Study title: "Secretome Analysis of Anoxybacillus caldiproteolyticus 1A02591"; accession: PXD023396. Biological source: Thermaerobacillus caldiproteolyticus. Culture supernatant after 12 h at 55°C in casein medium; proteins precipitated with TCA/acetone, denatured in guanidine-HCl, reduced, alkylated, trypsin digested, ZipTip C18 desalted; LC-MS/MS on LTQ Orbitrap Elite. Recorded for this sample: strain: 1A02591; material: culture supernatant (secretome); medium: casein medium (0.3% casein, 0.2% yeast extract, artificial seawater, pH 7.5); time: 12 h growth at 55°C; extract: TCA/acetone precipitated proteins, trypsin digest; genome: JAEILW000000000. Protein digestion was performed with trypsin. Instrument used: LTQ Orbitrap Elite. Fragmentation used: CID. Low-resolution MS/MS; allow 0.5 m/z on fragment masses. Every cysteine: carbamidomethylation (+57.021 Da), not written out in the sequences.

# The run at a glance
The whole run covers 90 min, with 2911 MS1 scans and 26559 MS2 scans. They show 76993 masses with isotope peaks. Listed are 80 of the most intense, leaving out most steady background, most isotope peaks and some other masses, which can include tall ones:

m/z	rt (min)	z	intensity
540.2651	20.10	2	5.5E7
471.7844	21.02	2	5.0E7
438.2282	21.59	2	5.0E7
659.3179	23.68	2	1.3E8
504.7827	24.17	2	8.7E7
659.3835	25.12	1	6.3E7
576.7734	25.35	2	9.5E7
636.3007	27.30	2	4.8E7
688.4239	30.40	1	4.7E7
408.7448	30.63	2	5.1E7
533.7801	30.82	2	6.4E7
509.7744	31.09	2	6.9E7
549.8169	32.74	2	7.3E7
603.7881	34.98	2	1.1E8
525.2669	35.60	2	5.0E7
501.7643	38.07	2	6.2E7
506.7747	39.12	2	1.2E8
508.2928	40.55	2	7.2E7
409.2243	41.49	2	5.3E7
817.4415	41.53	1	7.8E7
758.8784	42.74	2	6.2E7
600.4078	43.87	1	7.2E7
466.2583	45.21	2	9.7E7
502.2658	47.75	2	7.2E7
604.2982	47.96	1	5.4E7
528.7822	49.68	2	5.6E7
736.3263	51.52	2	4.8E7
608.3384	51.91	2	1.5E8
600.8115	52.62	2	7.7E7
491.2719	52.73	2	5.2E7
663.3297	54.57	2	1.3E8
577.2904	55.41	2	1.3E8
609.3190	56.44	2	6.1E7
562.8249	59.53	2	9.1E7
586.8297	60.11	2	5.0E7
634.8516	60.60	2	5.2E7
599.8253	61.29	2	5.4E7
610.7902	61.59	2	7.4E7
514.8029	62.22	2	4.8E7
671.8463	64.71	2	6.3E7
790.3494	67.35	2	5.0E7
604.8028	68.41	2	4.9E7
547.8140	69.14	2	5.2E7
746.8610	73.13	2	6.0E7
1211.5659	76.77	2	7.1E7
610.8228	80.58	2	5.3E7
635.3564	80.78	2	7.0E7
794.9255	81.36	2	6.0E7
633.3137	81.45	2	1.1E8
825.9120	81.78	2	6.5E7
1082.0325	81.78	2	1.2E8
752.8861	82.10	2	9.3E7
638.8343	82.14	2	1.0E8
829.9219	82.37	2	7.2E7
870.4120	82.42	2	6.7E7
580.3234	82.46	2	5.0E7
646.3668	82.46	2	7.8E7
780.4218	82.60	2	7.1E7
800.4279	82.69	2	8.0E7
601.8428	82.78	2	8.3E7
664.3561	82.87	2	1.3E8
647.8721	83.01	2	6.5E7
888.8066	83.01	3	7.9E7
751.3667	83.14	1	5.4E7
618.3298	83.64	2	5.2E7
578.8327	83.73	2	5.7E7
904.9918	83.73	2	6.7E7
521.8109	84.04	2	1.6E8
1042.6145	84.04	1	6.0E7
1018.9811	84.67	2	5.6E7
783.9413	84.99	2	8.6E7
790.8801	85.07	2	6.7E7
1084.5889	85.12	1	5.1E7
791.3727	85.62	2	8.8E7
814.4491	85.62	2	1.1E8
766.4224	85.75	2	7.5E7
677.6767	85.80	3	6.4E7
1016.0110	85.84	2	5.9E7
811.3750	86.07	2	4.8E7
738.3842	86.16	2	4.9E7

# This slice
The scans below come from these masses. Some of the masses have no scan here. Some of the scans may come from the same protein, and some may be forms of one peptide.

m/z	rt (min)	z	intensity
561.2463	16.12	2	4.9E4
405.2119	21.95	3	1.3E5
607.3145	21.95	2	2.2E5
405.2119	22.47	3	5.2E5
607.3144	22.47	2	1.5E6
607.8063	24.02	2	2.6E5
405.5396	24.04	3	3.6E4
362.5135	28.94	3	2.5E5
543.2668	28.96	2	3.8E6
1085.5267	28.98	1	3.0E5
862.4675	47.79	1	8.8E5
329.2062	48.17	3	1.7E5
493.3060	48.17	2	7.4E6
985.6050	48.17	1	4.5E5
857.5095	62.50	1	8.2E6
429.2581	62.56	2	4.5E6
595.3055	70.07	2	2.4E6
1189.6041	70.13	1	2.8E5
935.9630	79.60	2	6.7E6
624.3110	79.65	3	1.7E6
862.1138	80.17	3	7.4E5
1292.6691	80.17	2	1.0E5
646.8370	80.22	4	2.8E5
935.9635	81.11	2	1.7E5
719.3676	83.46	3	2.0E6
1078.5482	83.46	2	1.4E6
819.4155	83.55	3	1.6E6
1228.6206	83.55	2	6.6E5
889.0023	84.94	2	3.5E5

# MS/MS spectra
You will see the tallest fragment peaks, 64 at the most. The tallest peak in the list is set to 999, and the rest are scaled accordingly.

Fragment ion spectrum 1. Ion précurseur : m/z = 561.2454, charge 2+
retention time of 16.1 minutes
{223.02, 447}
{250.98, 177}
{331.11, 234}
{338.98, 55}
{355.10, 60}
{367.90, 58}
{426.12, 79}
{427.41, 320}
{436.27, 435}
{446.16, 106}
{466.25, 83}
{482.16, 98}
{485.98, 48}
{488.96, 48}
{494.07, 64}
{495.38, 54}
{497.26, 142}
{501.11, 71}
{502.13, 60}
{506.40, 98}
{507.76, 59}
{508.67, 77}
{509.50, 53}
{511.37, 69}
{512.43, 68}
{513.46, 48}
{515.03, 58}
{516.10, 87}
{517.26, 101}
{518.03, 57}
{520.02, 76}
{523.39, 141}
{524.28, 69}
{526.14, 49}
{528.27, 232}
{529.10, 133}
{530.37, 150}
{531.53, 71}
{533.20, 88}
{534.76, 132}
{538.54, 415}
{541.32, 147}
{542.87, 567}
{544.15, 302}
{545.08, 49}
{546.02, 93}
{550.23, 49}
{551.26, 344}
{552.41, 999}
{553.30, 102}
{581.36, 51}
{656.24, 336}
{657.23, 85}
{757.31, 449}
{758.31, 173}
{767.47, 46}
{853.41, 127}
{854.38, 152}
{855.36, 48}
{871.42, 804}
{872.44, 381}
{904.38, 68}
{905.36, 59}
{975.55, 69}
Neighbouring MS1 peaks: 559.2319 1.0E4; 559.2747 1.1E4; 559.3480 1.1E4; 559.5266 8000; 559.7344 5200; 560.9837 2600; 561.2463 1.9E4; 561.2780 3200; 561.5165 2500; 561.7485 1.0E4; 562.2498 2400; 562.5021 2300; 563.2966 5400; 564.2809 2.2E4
Peak assignments:
552.41 precursor-H2O^2
871.42 y8
757.31 y7
223.02 a2
436.27 y8^2
872.44 y8 iso1
656.24 y6
250.98 b2
758.31 y7 iso1
854.38 y8-NH3
541.32 y5
853.41 y8-H2O
657.23 y6 iso1
466.25 b4
426.12 y4
904.38 b8
355.10 y3
581.36 b5
855.36 y8-NH3 iso1
Top hit: SYNTDDAHAK
Match confidence: very high, 99%

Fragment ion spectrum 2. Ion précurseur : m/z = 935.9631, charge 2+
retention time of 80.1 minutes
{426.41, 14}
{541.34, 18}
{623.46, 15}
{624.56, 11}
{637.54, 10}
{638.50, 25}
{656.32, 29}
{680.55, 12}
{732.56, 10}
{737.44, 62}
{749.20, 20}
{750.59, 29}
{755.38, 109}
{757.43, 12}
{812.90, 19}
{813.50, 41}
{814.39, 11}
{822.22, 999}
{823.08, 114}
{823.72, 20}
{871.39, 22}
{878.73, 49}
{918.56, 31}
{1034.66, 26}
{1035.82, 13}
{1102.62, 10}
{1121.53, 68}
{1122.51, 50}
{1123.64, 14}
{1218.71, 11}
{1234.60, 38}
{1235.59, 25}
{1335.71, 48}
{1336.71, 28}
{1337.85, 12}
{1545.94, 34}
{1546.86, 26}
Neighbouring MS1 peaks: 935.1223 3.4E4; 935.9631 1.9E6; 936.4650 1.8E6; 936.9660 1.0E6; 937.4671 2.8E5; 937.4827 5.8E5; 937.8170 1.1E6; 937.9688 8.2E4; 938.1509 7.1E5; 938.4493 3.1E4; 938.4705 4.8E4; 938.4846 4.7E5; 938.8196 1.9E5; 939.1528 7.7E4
Compared with scan 1, the neutral mass is about 749.44 Da heavier. The peaks in common include that scan's y5, y6, y7 and y8.
Peak assignments:
822.22 y15^2
1121.53 y10
1122.51 y10 iso1
878.73 y16^2
1335.71 y12
1234.60 y11
1545.94 y14
750.59 b7
656.32 y6
1336.71 y12 iso1
1034.66 y9
1546.86 y14 iso1
638.50 y6-H2O
1235.59 y11 iso1
871.39 y8
541.34 y5
1035.82 y9 iso1
757.43 y7
Top hit: DLPPITLSYNTDDAHAK
Match confidence: very high, 99%

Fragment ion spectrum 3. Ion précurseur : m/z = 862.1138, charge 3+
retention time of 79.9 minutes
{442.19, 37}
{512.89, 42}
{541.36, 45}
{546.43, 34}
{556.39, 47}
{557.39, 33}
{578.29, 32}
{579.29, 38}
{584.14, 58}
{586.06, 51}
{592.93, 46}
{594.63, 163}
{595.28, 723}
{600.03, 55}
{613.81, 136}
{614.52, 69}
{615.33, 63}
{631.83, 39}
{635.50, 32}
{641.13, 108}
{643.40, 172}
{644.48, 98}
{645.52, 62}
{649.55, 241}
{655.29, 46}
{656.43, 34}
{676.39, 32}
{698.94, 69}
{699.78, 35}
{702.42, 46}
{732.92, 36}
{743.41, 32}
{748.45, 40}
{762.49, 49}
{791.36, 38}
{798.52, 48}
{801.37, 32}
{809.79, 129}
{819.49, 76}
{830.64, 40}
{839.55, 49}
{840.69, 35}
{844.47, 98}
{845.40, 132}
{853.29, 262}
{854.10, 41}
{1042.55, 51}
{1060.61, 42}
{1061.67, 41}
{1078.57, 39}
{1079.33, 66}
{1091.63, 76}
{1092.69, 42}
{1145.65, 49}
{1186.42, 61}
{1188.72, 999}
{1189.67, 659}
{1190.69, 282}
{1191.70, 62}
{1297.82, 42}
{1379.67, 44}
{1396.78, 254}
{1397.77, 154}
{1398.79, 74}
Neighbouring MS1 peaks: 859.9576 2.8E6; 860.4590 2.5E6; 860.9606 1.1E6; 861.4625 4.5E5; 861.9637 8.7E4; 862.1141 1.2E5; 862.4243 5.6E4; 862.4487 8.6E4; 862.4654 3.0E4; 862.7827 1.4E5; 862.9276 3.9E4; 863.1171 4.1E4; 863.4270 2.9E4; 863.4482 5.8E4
Peak assignments:
1188.72 y10
595.28 y10^2
1189.67 y10 iso1
1396.78 b14
649.55 b13^2
1397.77 b14 iso1
613.81 b12^2
1091.63 y9
698.94 b14^2
762.49 y6
839.55 b8-NH3
1297.82 b13
1092.69 y9 iso1
1078.57 y20^2
743.41 b7
Top hit: NVSKGEQIPAMAAVPPTMFPENKK
Match confidence: high, 90%

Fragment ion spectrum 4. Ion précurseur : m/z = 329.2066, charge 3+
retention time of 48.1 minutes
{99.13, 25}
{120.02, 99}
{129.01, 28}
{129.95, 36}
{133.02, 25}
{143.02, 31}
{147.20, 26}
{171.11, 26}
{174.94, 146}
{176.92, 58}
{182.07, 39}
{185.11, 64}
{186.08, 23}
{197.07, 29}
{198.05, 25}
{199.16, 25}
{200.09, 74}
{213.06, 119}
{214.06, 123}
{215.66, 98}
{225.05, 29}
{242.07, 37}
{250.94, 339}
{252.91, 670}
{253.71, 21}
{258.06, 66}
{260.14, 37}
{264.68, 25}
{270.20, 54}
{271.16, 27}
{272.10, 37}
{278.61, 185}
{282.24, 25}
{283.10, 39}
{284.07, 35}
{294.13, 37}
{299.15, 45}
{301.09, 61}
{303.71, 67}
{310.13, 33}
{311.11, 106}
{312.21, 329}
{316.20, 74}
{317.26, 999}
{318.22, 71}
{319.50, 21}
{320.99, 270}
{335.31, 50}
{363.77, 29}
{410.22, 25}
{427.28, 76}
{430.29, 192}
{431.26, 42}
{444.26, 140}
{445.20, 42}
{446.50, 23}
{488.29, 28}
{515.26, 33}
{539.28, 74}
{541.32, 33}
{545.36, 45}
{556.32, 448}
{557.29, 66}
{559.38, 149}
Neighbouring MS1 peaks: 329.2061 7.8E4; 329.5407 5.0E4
Peak assignments:
317.26 y3
556.32 b5
430.29 y4
278.61 b5^2
559.38 y5
214.06 b4^2
215.66 y4^2
427.28 b4
557.29 b5 iso1
431.26 y4 iso1
260.14 y2
147.20 y1
Top hit: KGLQELGLK
Match confidence: very high, 99%

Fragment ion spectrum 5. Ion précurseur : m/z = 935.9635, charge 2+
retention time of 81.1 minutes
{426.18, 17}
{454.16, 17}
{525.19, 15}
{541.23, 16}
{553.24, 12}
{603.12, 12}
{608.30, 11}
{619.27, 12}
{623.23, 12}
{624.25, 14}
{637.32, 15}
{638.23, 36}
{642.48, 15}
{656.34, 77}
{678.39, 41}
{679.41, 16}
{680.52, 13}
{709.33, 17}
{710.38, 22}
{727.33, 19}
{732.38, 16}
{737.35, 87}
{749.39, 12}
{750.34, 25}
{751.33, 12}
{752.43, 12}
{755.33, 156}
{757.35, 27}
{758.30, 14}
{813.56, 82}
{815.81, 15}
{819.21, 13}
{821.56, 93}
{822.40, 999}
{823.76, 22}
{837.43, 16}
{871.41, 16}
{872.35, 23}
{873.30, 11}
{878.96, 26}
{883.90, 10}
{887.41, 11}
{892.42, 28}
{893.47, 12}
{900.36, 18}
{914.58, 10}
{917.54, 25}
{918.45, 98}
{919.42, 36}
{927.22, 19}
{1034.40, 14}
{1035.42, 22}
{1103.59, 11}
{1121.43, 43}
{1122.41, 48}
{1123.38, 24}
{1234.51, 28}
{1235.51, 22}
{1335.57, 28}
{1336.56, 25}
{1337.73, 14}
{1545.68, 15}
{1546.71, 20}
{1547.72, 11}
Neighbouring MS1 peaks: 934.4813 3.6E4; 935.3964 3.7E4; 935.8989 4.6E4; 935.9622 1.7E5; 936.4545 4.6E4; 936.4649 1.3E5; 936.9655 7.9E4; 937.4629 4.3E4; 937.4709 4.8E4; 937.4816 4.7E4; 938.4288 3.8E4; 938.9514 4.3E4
Same precursor as scan 2. The peaks in common include that scan's b7, y6, y7, y10, y11, y12 and y15^2.
Peak assignments:
822.40 y15^2
656.34 y6
1121.43 y10
638.23 y6-H2O
1335.57 y12
1234.51 y11
757.35 y7
1336.56 y12 iso1
750.34 b7
1235.51 y11 iso1
758.30 y7 iso1
751.33 b7 iso1
Top hit: DLPPITLSYNTDDAHAK
Match confidence: very high, 99%

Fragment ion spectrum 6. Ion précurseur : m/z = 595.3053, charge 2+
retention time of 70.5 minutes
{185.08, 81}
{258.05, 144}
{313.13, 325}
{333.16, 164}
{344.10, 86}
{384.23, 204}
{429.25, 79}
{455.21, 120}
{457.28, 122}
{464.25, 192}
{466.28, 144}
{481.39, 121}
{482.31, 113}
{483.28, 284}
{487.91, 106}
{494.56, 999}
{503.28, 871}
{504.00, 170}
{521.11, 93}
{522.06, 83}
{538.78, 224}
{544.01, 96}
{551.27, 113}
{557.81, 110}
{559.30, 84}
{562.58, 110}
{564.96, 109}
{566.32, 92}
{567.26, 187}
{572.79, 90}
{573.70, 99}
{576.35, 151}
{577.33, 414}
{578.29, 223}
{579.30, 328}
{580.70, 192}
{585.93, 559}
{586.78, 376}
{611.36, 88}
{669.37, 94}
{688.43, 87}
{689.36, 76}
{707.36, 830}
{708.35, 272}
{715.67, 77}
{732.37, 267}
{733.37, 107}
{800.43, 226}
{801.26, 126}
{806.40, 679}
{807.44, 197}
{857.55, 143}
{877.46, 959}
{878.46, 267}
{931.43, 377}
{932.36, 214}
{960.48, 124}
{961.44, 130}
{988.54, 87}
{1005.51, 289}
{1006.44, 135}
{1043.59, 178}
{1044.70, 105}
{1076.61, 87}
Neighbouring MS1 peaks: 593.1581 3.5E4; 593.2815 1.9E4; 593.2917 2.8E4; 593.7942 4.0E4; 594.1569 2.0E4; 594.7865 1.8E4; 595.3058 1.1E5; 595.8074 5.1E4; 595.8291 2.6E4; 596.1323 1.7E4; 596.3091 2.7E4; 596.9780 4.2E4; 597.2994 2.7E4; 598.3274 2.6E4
Peak assignments:
877.46 y7
503.28 y8^2
707.36 y5
806.40 y6
585.93 precursor-H2O^2
579.30 y4
313.13 b3
1005.51 y8
483.28 b5
878.46 y7 iso1
538.78 y9^2
384.23 b4
807.44 y6 iso1
464.25 y3
1043.59 b9
333.16 y2
466.28 b5-NH3
857.55 b8
1006.44 y8 iso1
1044.70 b9 iso1
611.36 b6
1076.61 y9
185.08 b2
429.25 b8^2
Top hit: IAQAVQDMWK
Match confidence: very high, 99%

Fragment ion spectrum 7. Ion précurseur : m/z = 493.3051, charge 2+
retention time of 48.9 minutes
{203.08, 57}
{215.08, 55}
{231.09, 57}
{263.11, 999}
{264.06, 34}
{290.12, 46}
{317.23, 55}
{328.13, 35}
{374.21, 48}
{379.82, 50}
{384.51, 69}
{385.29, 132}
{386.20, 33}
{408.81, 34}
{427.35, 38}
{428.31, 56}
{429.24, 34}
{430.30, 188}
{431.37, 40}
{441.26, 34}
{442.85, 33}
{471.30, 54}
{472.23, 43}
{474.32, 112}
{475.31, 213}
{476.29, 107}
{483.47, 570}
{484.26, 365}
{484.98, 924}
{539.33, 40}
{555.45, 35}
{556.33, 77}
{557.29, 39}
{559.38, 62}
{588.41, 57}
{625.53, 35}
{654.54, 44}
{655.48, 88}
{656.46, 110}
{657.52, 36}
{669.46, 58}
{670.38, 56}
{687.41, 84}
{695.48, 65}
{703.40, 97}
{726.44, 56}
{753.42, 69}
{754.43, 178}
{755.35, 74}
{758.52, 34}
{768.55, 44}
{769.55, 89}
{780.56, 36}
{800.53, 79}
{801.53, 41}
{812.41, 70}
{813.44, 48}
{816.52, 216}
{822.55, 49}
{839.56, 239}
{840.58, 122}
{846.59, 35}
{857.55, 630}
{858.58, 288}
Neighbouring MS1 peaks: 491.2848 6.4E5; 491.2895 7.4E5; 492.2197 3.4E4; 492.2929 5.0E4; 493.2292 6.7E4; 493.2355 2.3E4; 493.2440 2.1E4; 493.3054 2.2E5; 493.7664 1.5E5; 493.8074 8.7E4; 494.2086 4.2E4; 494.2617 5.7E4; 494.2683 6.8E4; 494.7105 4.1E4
Same neutral mass as scan 4, in a different charge state. Recurring here: scan 4's b4, b5, y3, y4 and y5.
Peak assignments:
857.55 y8
858.58 y8 iso1
839.56 b8
430.30 y4
840.58 b8 iso1
687.41 y6
800.53 y7
556.33 b5
559.38 y5
726.44 b7
317.23 y3
822.55 b8-NH3
801.53 y7 iso1
431.37 y4 iso1
539.33 b5-NH3
427.35 b4
Top hit: KGLQELGLK
Match confidence: very high, 99%

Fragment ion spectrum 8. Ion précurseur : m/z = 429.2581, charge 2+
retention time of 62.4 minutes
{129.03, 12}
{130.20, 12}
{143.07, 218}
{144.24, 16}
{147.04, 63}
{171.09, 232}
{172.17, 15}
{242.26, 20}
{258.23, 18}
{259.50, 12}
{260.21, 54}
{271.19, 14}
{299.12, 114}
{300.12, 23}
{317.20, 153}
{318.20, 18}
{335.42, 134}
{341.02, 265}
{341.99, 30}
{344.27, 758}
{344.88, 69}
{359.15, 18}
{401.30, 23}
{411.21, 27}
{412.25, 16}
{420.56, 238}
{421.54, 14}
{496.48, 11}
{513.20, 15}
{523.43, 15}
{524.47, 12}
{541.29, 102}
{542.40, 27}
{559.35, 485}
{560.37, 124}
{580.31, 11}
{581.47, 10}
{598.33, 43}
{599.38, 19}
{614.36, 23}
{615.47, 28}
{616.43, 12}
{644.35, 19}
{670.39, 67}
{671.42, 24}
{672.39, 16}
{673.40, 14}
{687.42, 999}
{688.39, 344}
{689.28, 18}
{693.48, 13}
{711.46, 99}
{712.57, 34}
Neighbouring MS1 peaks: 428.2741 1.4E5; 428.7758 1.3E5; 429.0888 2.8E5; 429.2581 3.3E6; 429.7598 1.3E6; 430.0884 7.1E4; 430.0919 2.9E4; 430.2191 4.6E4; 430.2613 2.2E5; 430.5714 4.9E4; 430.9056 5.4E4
Compared with scan 7, the neutral mass is about 128.09 Da lighter. The peaks in common include that scan's y3, y5 and y6. Shifted by that mass: scan 7's b4 to 299.12 (b3 here), b7 to 598.33 (b6 here), b8 to 711.46 (b7 here).
Peak assignments:
687.42 y6
344.27 y6^2
559.35 y5
688.39 y6 iso1
420.56 precursor-H2O^2
171.09 b2
143.07 a2
317.20 y3
335.42 y6-H2O^2
560.37 y5 iso1
299.12 b3
541.29 b5
711.46 b7
670.39 y6-NH3
147.04 y1
260.21 y2
598.33 b6
712.57 b7 iso1
411.21 b4-NH3
671.42 y6-NH3 iso1
242.26 y2-H2O
599.38 b6 iso1
Top hit: GLQELGLK
Match confidence: high, 90%

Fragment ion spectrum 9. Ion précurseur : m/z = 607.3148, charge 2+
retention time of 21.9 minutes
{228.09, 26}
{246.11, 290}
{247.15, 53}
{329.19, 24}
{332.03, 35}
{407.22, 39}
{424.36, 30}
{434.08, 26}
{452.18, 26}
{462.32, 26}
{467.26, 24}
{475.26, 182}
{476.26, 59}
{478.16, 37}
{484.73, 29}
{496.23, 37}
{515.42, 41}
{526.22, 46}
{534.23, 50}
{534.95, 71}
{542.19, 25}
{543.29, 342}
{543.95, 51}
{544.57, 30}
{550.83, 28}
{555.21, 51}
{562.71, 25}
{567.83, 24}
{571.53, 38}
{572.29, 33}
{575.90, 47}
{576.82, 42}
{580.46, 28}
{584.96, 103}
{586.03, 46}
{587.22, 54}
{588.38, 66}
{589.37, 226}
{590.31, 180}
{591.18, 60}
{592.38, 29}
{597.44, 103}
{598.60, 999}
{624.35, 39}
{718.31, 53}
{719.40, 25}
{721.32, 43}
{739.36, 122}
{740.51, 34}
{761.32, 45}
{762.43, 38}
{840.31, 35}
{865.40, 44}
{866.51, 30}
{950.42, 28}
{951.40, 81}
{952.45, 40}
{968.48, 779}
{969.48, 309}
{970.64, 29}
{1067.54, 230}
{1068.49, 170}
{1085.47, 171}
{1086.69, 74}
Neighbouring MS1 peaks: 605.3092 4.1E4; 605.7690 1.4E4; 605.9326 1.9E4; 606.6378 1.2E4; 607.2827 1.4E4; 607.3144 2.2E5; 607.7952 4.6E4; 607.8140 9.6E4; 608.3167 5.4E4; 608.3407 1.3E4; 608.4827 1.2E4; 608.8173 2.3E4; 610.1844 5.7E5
Peak assignments:
598.60 precursor-H2O^2
968.48 b8
543.29 y9^2
969.48 b8 iso1
246.11 y2
1067.54 b9
475.26 y4
590.31 y5
1085.47 y9
739.36 b6
951.40 b8-NH3
591.18 y5 iso1
476.26 y4 iso1
718.31 y6
865.40 y7
721.32 b6-H2O
952.45 b8-NH3 iso1
624.35 b5
496.23 b4
478.16 b4-H2O
740.51 b6 iso1
866.51 y7 iso1
950.42 b8-H2O
719.40 y6 iso1
Top hit: KGYFKDNDVK
Match confidence: very high, 99%

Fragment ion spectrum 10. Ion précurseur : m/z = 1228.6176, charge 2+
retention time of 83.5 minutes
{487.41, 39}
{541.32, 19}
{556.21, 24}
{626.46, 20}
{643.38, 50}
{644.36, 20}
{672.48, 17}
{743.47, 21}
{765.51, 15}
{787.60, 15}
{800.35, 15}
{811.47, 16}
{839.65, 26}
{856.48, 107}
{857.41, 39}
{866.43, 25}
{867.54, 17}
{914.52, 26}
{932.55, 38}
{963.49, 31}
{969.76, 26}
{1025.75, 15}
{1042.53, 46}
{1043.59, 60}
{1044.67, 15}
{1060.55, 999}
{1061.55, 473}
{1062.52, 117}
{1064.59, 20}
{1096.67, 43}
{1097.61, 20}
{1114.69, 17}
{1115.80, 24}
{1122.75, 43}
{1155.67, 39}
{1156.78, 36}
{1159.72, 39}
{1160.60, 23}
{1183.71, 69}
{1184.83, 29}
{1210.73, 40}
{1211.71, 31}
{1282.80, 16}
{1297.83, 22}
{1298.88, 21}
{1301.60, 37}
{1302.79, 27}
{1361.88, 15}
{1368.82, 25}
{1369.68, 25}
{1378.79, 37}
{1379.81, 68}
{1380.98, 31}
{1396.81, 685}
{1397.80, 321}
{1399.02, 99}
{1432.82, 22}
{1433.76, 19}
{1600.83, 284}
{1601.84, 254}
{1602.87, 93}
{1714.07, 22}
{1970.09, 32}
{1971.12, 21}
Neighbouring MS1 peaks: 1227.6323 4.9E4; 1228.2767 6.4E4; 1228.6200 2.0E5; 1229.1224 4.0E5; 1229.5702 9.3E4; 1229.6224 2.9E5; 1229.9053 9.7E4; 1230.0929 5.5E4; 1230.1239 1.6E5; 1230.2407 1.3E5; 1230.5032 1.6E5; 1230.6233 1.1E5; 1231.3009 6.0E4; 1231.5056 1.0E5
Compared with scan 3, this peptide measures about 128.10 Da lighter. Shared peaks include scan 3's b7, b13 and b14. Shifted by that mass: scan 3's y9 to 963.49 (y8 here), y10 to 1060.55 (y9 here).
Peak assignments:
1060.55 y9
1396.81 b14
1061.55 y9 iso1
1397.80 b14 iso1
1600.83 y15
1601.84 y15 iso1
856.48 b8
1379.81 b14-NH3
1043.59 y9-NH3
1042.53 y9-H2O
487.41 y4
857.41 b8 iso1
1155.67 b11
1159.72 y10
1301.60 y12
1378.79 b14-H2O
1156.78 b11 iso1
1970.09 b19
1380.98 b14-NH3 iso1
963.49 y8
1302.79 y12 iso1
1368.82 a14
866.43 y7
1160.60 y10 iso1
1714.07 y16
1297.83 b13
1432.82 y13
743.47 b7
1298.88 b13 iso1
1433.76 y13 iso1
867.54 y7 iso1
1044.67 y9-NH3 iso1
765.51 y6
Top hit: NVSKGEQIPAMAAVPPTMFPENK
Match confidence: very high, 99%

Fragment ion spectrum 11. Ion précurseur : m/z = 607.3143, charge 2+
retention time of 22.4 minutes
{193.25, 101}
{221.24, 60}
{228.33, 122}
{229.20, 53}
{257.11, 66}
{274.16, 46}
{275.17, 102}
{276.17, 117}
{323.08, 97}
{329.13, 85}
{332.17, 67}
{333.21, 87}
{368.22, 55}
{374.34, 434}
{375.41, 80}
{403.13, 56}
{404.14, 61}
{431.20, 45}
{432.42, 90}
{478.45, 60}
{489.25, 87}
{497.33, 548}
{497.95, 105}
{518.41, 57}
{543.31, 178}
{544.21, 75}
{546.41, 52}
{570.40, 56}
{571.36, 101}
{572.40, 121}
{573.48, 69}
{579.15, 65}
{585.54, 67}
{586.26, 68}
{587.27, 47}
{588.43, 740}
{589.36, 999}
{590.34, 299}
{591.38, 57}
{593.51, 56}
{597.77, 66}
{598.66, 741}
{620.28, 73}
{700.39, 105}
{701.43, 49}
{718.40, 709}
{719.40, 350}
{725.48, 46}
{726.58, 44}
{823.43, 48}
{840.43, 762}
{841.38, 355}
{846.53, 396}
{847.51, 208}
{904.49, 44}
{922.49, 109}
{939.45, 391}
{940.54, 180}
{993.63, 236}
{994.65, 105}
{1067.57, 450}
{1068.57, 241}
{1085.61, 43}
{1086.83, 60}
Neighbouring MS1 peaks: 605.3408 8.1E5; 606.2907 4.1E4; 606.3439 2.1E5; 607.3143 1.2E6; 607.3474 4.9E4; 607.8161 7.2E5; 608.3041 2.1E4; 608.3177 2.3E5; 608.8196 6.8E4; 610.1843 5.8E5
Peak assignments:
840.43 b7
598.66 precursor-H2O^2
718.40 y6
497.33 y8^2
1067.57 b9
374.34 y3
846.53 y7
939.45 b8
841.38 b7 iso1
719.40 y6 iso1
1068.57 b9 iso1
993.63 y8
847.51 y7 iso1
940.54 b8 iso1
922.49 b8-NH3
700.39 y6-H2O
994.65 y8 iso1
275.17 y2
193.25 a2
489.25 y4
375.41 y3 iso1
221.24 b2
368.22 b3
823.43 b7-NH3
725.48 b6
Top hit: GYFKDNDVKK
Match confidence: very high, 99%

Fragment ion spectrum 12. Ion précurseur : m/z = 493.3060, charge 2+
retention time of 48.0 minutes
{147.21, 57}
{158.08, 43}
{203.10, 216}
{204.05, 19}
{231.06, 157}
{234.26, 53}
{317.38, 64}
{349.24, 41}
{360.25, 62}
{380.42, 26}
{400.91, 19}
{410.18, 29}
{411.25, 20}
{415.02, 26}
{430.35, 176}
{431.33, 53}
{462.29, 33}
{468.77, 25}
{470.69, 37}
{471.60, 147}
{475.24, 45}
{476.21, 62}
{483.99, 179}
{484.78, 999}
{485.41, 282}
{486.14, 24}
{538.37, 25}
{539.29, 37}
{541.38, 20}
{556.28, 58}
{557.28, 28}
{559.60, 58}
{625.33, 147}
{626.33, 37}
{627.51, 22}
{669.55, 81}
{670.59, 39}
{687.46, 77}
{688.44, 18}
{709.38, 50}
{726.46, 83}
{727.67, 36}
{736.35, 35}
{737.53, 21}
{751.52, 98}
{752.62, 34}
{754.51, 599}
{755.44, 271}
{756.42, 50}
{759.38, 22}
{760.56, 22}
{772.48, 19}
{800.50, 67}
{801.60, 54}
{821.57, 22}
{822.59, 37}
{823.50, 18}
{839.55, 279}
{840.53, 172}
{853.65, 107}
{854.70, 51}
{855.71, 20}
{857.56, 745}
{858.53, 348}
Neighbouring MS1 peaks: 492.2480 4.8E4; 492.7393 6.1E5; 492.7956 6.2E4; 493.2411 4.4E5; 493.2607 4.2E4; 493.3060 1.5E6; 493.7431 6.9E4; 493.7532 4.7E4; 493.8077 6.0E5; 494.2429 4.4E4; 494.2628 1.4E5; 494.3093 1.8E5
Same neutral mass as scan 4, in a different charge state and at about the same time. Recurring here: scan 4's b5, y1, y3 and y4.
Peak assignments:
484.78 precursor-H2O^2
857.56 y8
858.53 y8 iso1
839.55 b8
430.35 y4
726.46 b7
669.55 b6
687.46 y6
800.50 y7
317.38 y3
556.28 b5
147.21 y1
431.33 y4 iso1
709.38 b7-NH3
158.08 a2
670.59 b6 iso1
822.59 b8-NH3
539.29 b5-NH3
557.28 b5 iso1
538.37 b5-H2O
821.57 b8-H2O
541.38 y5-H2O
688.44 y6 iso1
823.50 b8-NH3 iso1
Top hit: KGLQELGLK
Match confidence: very high, 99%

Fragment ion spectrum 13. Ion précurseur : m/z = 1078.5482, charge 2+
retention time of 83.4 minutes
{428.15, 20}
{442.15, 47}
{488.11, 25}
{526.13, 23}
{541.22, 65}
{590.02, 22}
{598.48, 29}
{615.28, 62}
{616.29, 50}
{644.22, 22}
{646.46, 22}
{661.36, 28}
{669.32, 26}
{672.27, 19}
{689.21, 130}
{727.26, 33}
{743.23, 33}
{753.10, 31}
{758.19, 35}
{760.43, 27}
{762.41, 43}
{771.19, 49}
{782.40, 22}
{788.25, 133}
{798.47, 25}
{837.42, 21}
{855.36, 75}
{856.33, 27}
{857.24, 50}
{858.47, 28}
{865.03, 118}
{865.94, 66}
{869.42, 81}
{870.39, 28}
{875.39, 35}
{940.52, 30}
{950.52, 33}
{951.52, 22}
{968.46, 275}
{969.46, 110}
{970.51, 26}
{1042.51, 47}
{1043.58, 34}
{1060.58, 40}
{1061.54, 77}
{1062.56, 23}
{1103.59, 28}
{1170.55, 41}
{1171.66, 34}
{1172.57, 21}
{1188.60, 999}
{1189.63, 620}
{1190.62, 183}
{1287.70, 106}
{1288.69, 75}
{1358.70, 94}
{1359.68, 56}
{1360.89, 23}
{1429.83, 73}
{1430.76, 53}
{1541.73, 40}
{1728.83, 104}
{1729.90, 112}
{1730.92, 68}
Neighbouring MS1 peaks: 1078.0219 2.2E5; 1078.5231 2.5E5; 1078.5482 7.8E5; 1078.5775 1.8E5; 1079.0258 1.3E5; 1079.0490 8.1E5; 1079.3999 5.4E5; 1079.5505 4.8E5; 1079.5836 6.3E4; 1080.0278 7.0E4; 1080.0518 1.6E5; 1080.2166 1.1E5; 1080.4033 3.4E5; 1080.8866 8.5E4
Relative to scan 3, this peptide measures about 428.24 Da lighter. The peaks in common include that scan's y6 and y10. Moved by the same mass: that scan's b13 to 869.42 (b9 here), b14 to 968.46 (b10 here).
Peak assignments:
1188.60 y10
1189.63 y10 iso1
968.46 b10
865.03 y16^2
1729.90 y16 iso1
969.46 b10 iso1
1287.70 y11
1728.83 y16
1358.70 y12
869.42 b9
1288.69 y11 iso1
1429.83 y13
615.28 y5
1359.68 y12 iso1
1430.76 y13 iso1
762.41 y6
1170.55 y10-H2O
1541.73 b15
875.39 y7-H2O
727.26 b7
950.52 b10-H2O
940.52 a10
870.39 b9 iso1
798.47 b8
428.15 b4
Top hit: GEQIPAMAAVPPTMFPENKK
Match confidence: high, 90%

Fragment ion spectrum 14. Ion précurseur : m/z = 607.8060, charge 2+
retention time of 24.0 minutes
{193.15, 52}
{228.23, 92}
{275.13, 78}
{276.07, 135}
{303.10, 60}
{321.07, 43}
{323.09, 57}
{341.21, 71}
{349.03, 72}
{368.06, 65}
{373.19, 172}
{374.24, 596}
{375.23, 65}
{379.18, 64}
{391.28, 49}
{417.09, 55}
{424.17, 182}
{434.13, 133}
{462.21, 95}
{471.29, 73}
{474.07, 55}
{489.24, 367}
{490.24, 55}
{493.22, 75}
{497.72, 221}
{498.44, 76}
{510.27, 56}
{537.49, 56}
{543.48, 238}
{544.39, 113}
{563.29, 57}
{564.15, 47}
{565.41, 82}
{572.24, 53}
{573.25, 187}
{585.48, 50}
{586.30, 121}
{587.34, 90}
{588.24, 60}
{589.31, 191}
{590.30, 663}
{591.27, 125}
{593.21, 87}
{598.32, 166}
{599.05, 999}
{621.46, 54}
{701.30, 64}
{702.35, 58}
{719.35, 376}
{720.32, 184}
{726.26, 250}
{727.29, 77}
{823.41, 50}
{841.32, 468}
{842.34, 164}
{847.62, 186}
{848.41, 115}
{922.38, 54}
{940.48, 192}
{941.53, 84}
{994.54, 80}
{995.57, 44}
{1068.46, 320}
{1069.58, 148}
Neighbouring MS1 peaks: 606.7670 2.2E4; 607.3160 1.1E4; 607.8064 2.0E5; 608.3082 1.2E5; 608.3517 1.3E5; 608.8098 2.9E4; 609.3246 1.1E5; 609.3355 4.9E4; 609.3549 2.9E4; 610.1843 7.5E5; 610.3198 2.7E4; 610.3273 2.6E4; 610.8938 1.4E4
Relative to scan 11, this peptide measures about 0.98 Da heavier. Recurring here: scan 11's b3, y2, y3, y4 and y8^2.
Peak assignments:
599.05 precursor-H2O^2
374.24 y3
841.32 b7
719.35 y6
489.24 y4
1068.46 b9
726.26 b6
497.72 y8^2
940.48 b8
720.32 y6 iso1
424.17 y7^2
842.34 b7 iso1
1069.58 b9 iso1
586.30 y5-H2O
593.21 b5-H2O
941.53 b8 iso1
994.54 y8
275.13 y2
727.29 b6 iso1
471.29 y4-H2O
368.06 b3
375.23 y3 iso1
701.30 y6-H2O
490.24 y4 iso1
922.38 b8-H2O
193.15 a2
823.41 b7-H2O
995.57 y8 iso1
Top hit: GYFKDN[Deamidated]DVKK
Match confidence: very high, 99%

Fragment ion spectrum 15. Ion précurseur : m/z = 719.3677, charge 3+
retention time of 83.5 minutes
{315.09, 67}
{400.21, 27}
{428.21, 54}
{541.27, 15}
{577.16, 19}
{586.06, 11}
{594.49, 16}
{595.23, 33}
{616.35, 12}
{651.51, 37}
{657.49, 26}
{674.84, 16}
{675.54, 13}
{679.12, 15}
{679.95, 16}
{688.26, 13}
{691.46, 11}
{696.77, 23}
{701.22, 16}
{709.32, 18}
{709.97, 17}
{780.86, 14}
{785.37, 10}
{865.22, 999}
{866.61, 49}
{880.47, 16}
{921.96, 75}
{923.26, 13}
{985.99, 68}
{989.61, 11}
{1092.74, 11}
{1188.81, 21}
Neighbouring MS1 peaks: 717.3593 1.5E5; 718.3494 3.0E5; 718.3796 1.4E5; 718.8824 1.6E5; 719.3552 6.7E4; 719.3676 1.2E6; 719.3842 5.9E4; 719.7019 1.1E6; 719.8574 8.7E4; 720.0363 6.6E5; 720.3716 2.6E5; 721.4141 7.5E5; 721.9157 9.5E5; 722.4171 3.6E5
Same neutral mass as scan 13, in a different charge state and at about the same time. Shared peaks include scan 13's b4, y10 and y16^2.
Peak assignments:
865.22 y16^2
921.96 y17^2
985.99 y18^2
315.09 b3
428.21 b4
595.23 y10^2
657.49 y18^3
1188.81 y10
Top hit: GEQIPAMAAVPPTMFPENKK
Match confidence: high, 90%

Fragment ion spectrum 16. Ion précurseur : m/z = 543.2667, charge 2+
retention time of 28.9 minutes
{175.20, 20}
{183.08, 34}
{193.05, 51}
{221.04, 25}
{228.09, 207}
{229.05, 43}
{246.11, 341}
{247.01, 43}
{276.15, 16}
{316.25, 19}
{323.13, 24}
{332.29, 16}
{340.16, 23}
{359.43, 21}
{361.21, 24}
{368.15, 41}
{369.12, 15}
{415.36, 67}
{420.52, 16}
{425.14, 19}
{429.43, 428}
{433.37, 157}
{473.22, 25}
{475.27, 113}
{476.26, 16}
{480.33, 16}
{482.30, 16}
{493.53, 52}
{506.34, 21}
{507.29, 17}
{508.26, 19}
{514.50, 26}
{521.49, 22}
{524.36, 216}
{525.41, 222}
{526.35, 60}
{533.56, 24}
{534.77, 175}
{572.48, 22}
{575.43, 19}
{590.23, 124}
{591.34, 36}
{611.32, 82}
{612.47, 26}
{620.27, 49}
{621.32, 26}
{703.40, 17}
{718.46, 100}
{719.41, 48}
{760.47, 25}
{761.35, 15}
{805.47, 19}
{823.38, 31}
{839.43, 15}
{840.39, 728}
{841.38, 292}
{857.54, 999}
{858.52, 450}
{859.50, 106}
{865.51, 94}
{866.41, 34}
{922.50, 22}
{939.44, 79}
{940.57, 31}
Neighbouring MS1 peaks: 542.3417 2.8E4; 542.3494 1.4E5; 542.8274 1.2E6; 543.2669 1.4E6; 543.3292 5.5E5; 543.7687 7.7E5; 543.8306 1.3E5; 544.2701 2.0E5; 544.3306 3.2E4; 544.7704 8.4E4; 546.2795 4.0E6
Against scan 11, this peptide measures about 128.10 Da lighter. The peaks in common include scan 11's b2, b3, b7 and b8. Moved by the same mass: that scan's y3 to 246.11 (y2 here), y4 to 361.21 (y3 here), y6 to 590.23 (y5 here), y7 to 718.46 (y6 here), y8 to 865.51 (y7 here).
Peak assignments:
840.39 b7
246.11 y2
841.38 b7 iso1
433.37 y7^2
590.23 y5
475.27 y4
718.46 y6
865.51 y7
611.32 b5
939.44 b8
193.05 a2
719.41 y6 iso1
368.15 b3
591.34 y5 iso1
866.41 y7 iso1
940.57 b8 iso1
823.38 b7-NH3
612.47 b5 iso1
221.04 b2
361.21 y3
340.16 a3
922.50 b8-NH3
476.26 y4 iso1
Top hit: GYFKDNDVK
Match confidence: very high, 99%

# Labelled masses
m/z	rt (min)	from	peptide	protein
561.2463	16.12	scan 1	SYNTDDAHAK	Oligopeptide transport system substrate-binding protein (A0A7W0BXU7)
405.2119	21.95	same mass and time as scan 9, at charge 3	KGYFKDNDVK	Oligopeptide transport system substrate-binding protein (A0A7W0BXU7)
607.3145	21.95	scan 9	KGYFKDNDVK	Oligopeptide transport system substrate-binding protein (A0A7W0BXU7)
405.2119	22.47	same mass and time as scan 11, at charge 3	GYFKDNDVKK	Oligopeptide transport system substrate-binding protein (A0A7W0BXU7)
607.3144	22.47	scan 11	GYFKDNDVKK	Oligopeptide transport system substrate-binding protein (A0A7W0BXU7)
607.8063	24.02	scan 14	GYFKDN[Deamidated]DVKK	Oligopeptide transport system substrate-binding protein (A0A7W0BXU7)
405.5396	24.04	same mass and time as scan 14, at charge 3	GYFKDN[Deamidated]DVKK	Oligopeptide transport system substrate-binding protein (A0A7W0BXU7)
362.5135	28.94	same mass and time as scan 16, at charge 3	GYFKDNDVK	Oligopeptide transport system substrate-binding protein (A0A7W0BXU7)
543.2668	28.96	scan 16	GYFKDNDVK	Oligopeptide transport system substrate-binding protein (A0A7W0BXU7)
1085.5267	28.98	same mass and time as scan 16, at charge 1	GYFKDNDVK	Oligopeptide transport system substrate-binding protein (A0A7W0BXU7)
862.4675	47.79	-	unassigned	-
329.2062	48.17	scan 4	KGLQELGLK	Oligopeptide transport system substrate-binding protein (A0A7W0BXU7)
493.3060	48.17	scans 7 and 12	KGLQELGLK	Oligopeptide transport system substrate-binding protein (A0A7W0BXU7)
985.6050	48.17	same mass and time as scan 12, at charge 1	KGLQELGLK	Oligopeptide transport system substrate-binding protein (A0A7W0BXU7)
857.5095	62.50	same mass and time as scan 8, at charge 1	GLQELGLK	Oligopeptide transport system substrate-binding protein (A0A7W0BXU7)
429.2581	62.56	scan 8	GLQELGLK	Oligopeptide transport system substrate-binding protein (A0A7W0BXU7)
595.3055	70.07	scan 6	IAQAVQDMWK	Oligopeptide transport system substrate-binding protein (A0A7W0BXU7)
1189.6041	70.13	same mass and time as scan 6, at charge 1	IAQAVQDMWK	Oligopeptide transport system substrate-binding protein (A0A7W0BXU7)
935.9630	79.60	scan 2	DLPPITLSYNTDDAHAK	Oligopeptide transport system substrate-binding protein (A0A7W0BXU7)
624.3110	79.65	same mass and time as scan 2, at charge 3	DLPPITLSYNTDDAHAK	Oligopeptide transport system substrate-binding protein (A0A7W0BXU7)
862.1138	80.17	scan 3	NVSKGEQIPAMAAVPPTMFPENKK	Oligopeptide transport system substrate-binding protein (A0A7W0BXU7)
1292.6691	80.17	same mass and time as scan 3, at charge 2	NVSKGEQIPAMAAVPPTMFPENKK	Oligopeptide transport system substrate-binding protein (A0A7W0BXU7)
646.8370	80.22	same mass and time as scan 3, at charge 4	NVSKGEQIPAMAAVPPTMFPENKK	Oligopeptide transport system substrate-binding protein (A0A7W0BXU7)
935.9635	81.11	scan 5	DLPPITLSYNTDDAHAK	Oligopeptide transport system substrate-binding protein (A0A7W0BXU7)
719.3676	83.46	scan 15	GEQIPAMAAVPPTMFPENKK	Oligopeptide transport system substrate-binding protein (A0A7W0BXU7)
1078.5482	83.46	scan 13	GEQIPAMAAVPPTMFPENKK	Oligopeptide transport system substrate-binding protein (A0A7W0BXU7)
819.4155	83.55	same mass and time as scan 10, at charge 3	NVSKGEQIPAMAAVPPTMFPENK	Oligopeptide transport system substrate-binding protein (A0A7W0BXU7)
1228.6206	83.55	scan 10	NVSKGEQIPAMAAVPPTMFPENK	Oligopeptide transport system substrate-binding protein (A0A7W0BXU7)
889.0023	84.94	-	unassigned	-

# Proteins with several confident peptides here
- Scans 1, 2, 3, 4, 5, 6, 7, 8, 9, 10, 11, 12, 13, 14, 15 and 16: 11 peptides of Oligopeptide transport system substrate-binding protein (HNR31_001697, A0A7W0BXU7, Thermaerobacillus caldiproteolyticus). These scans cover residues 338-371, 378-386 and 390-416 of its 548 residues.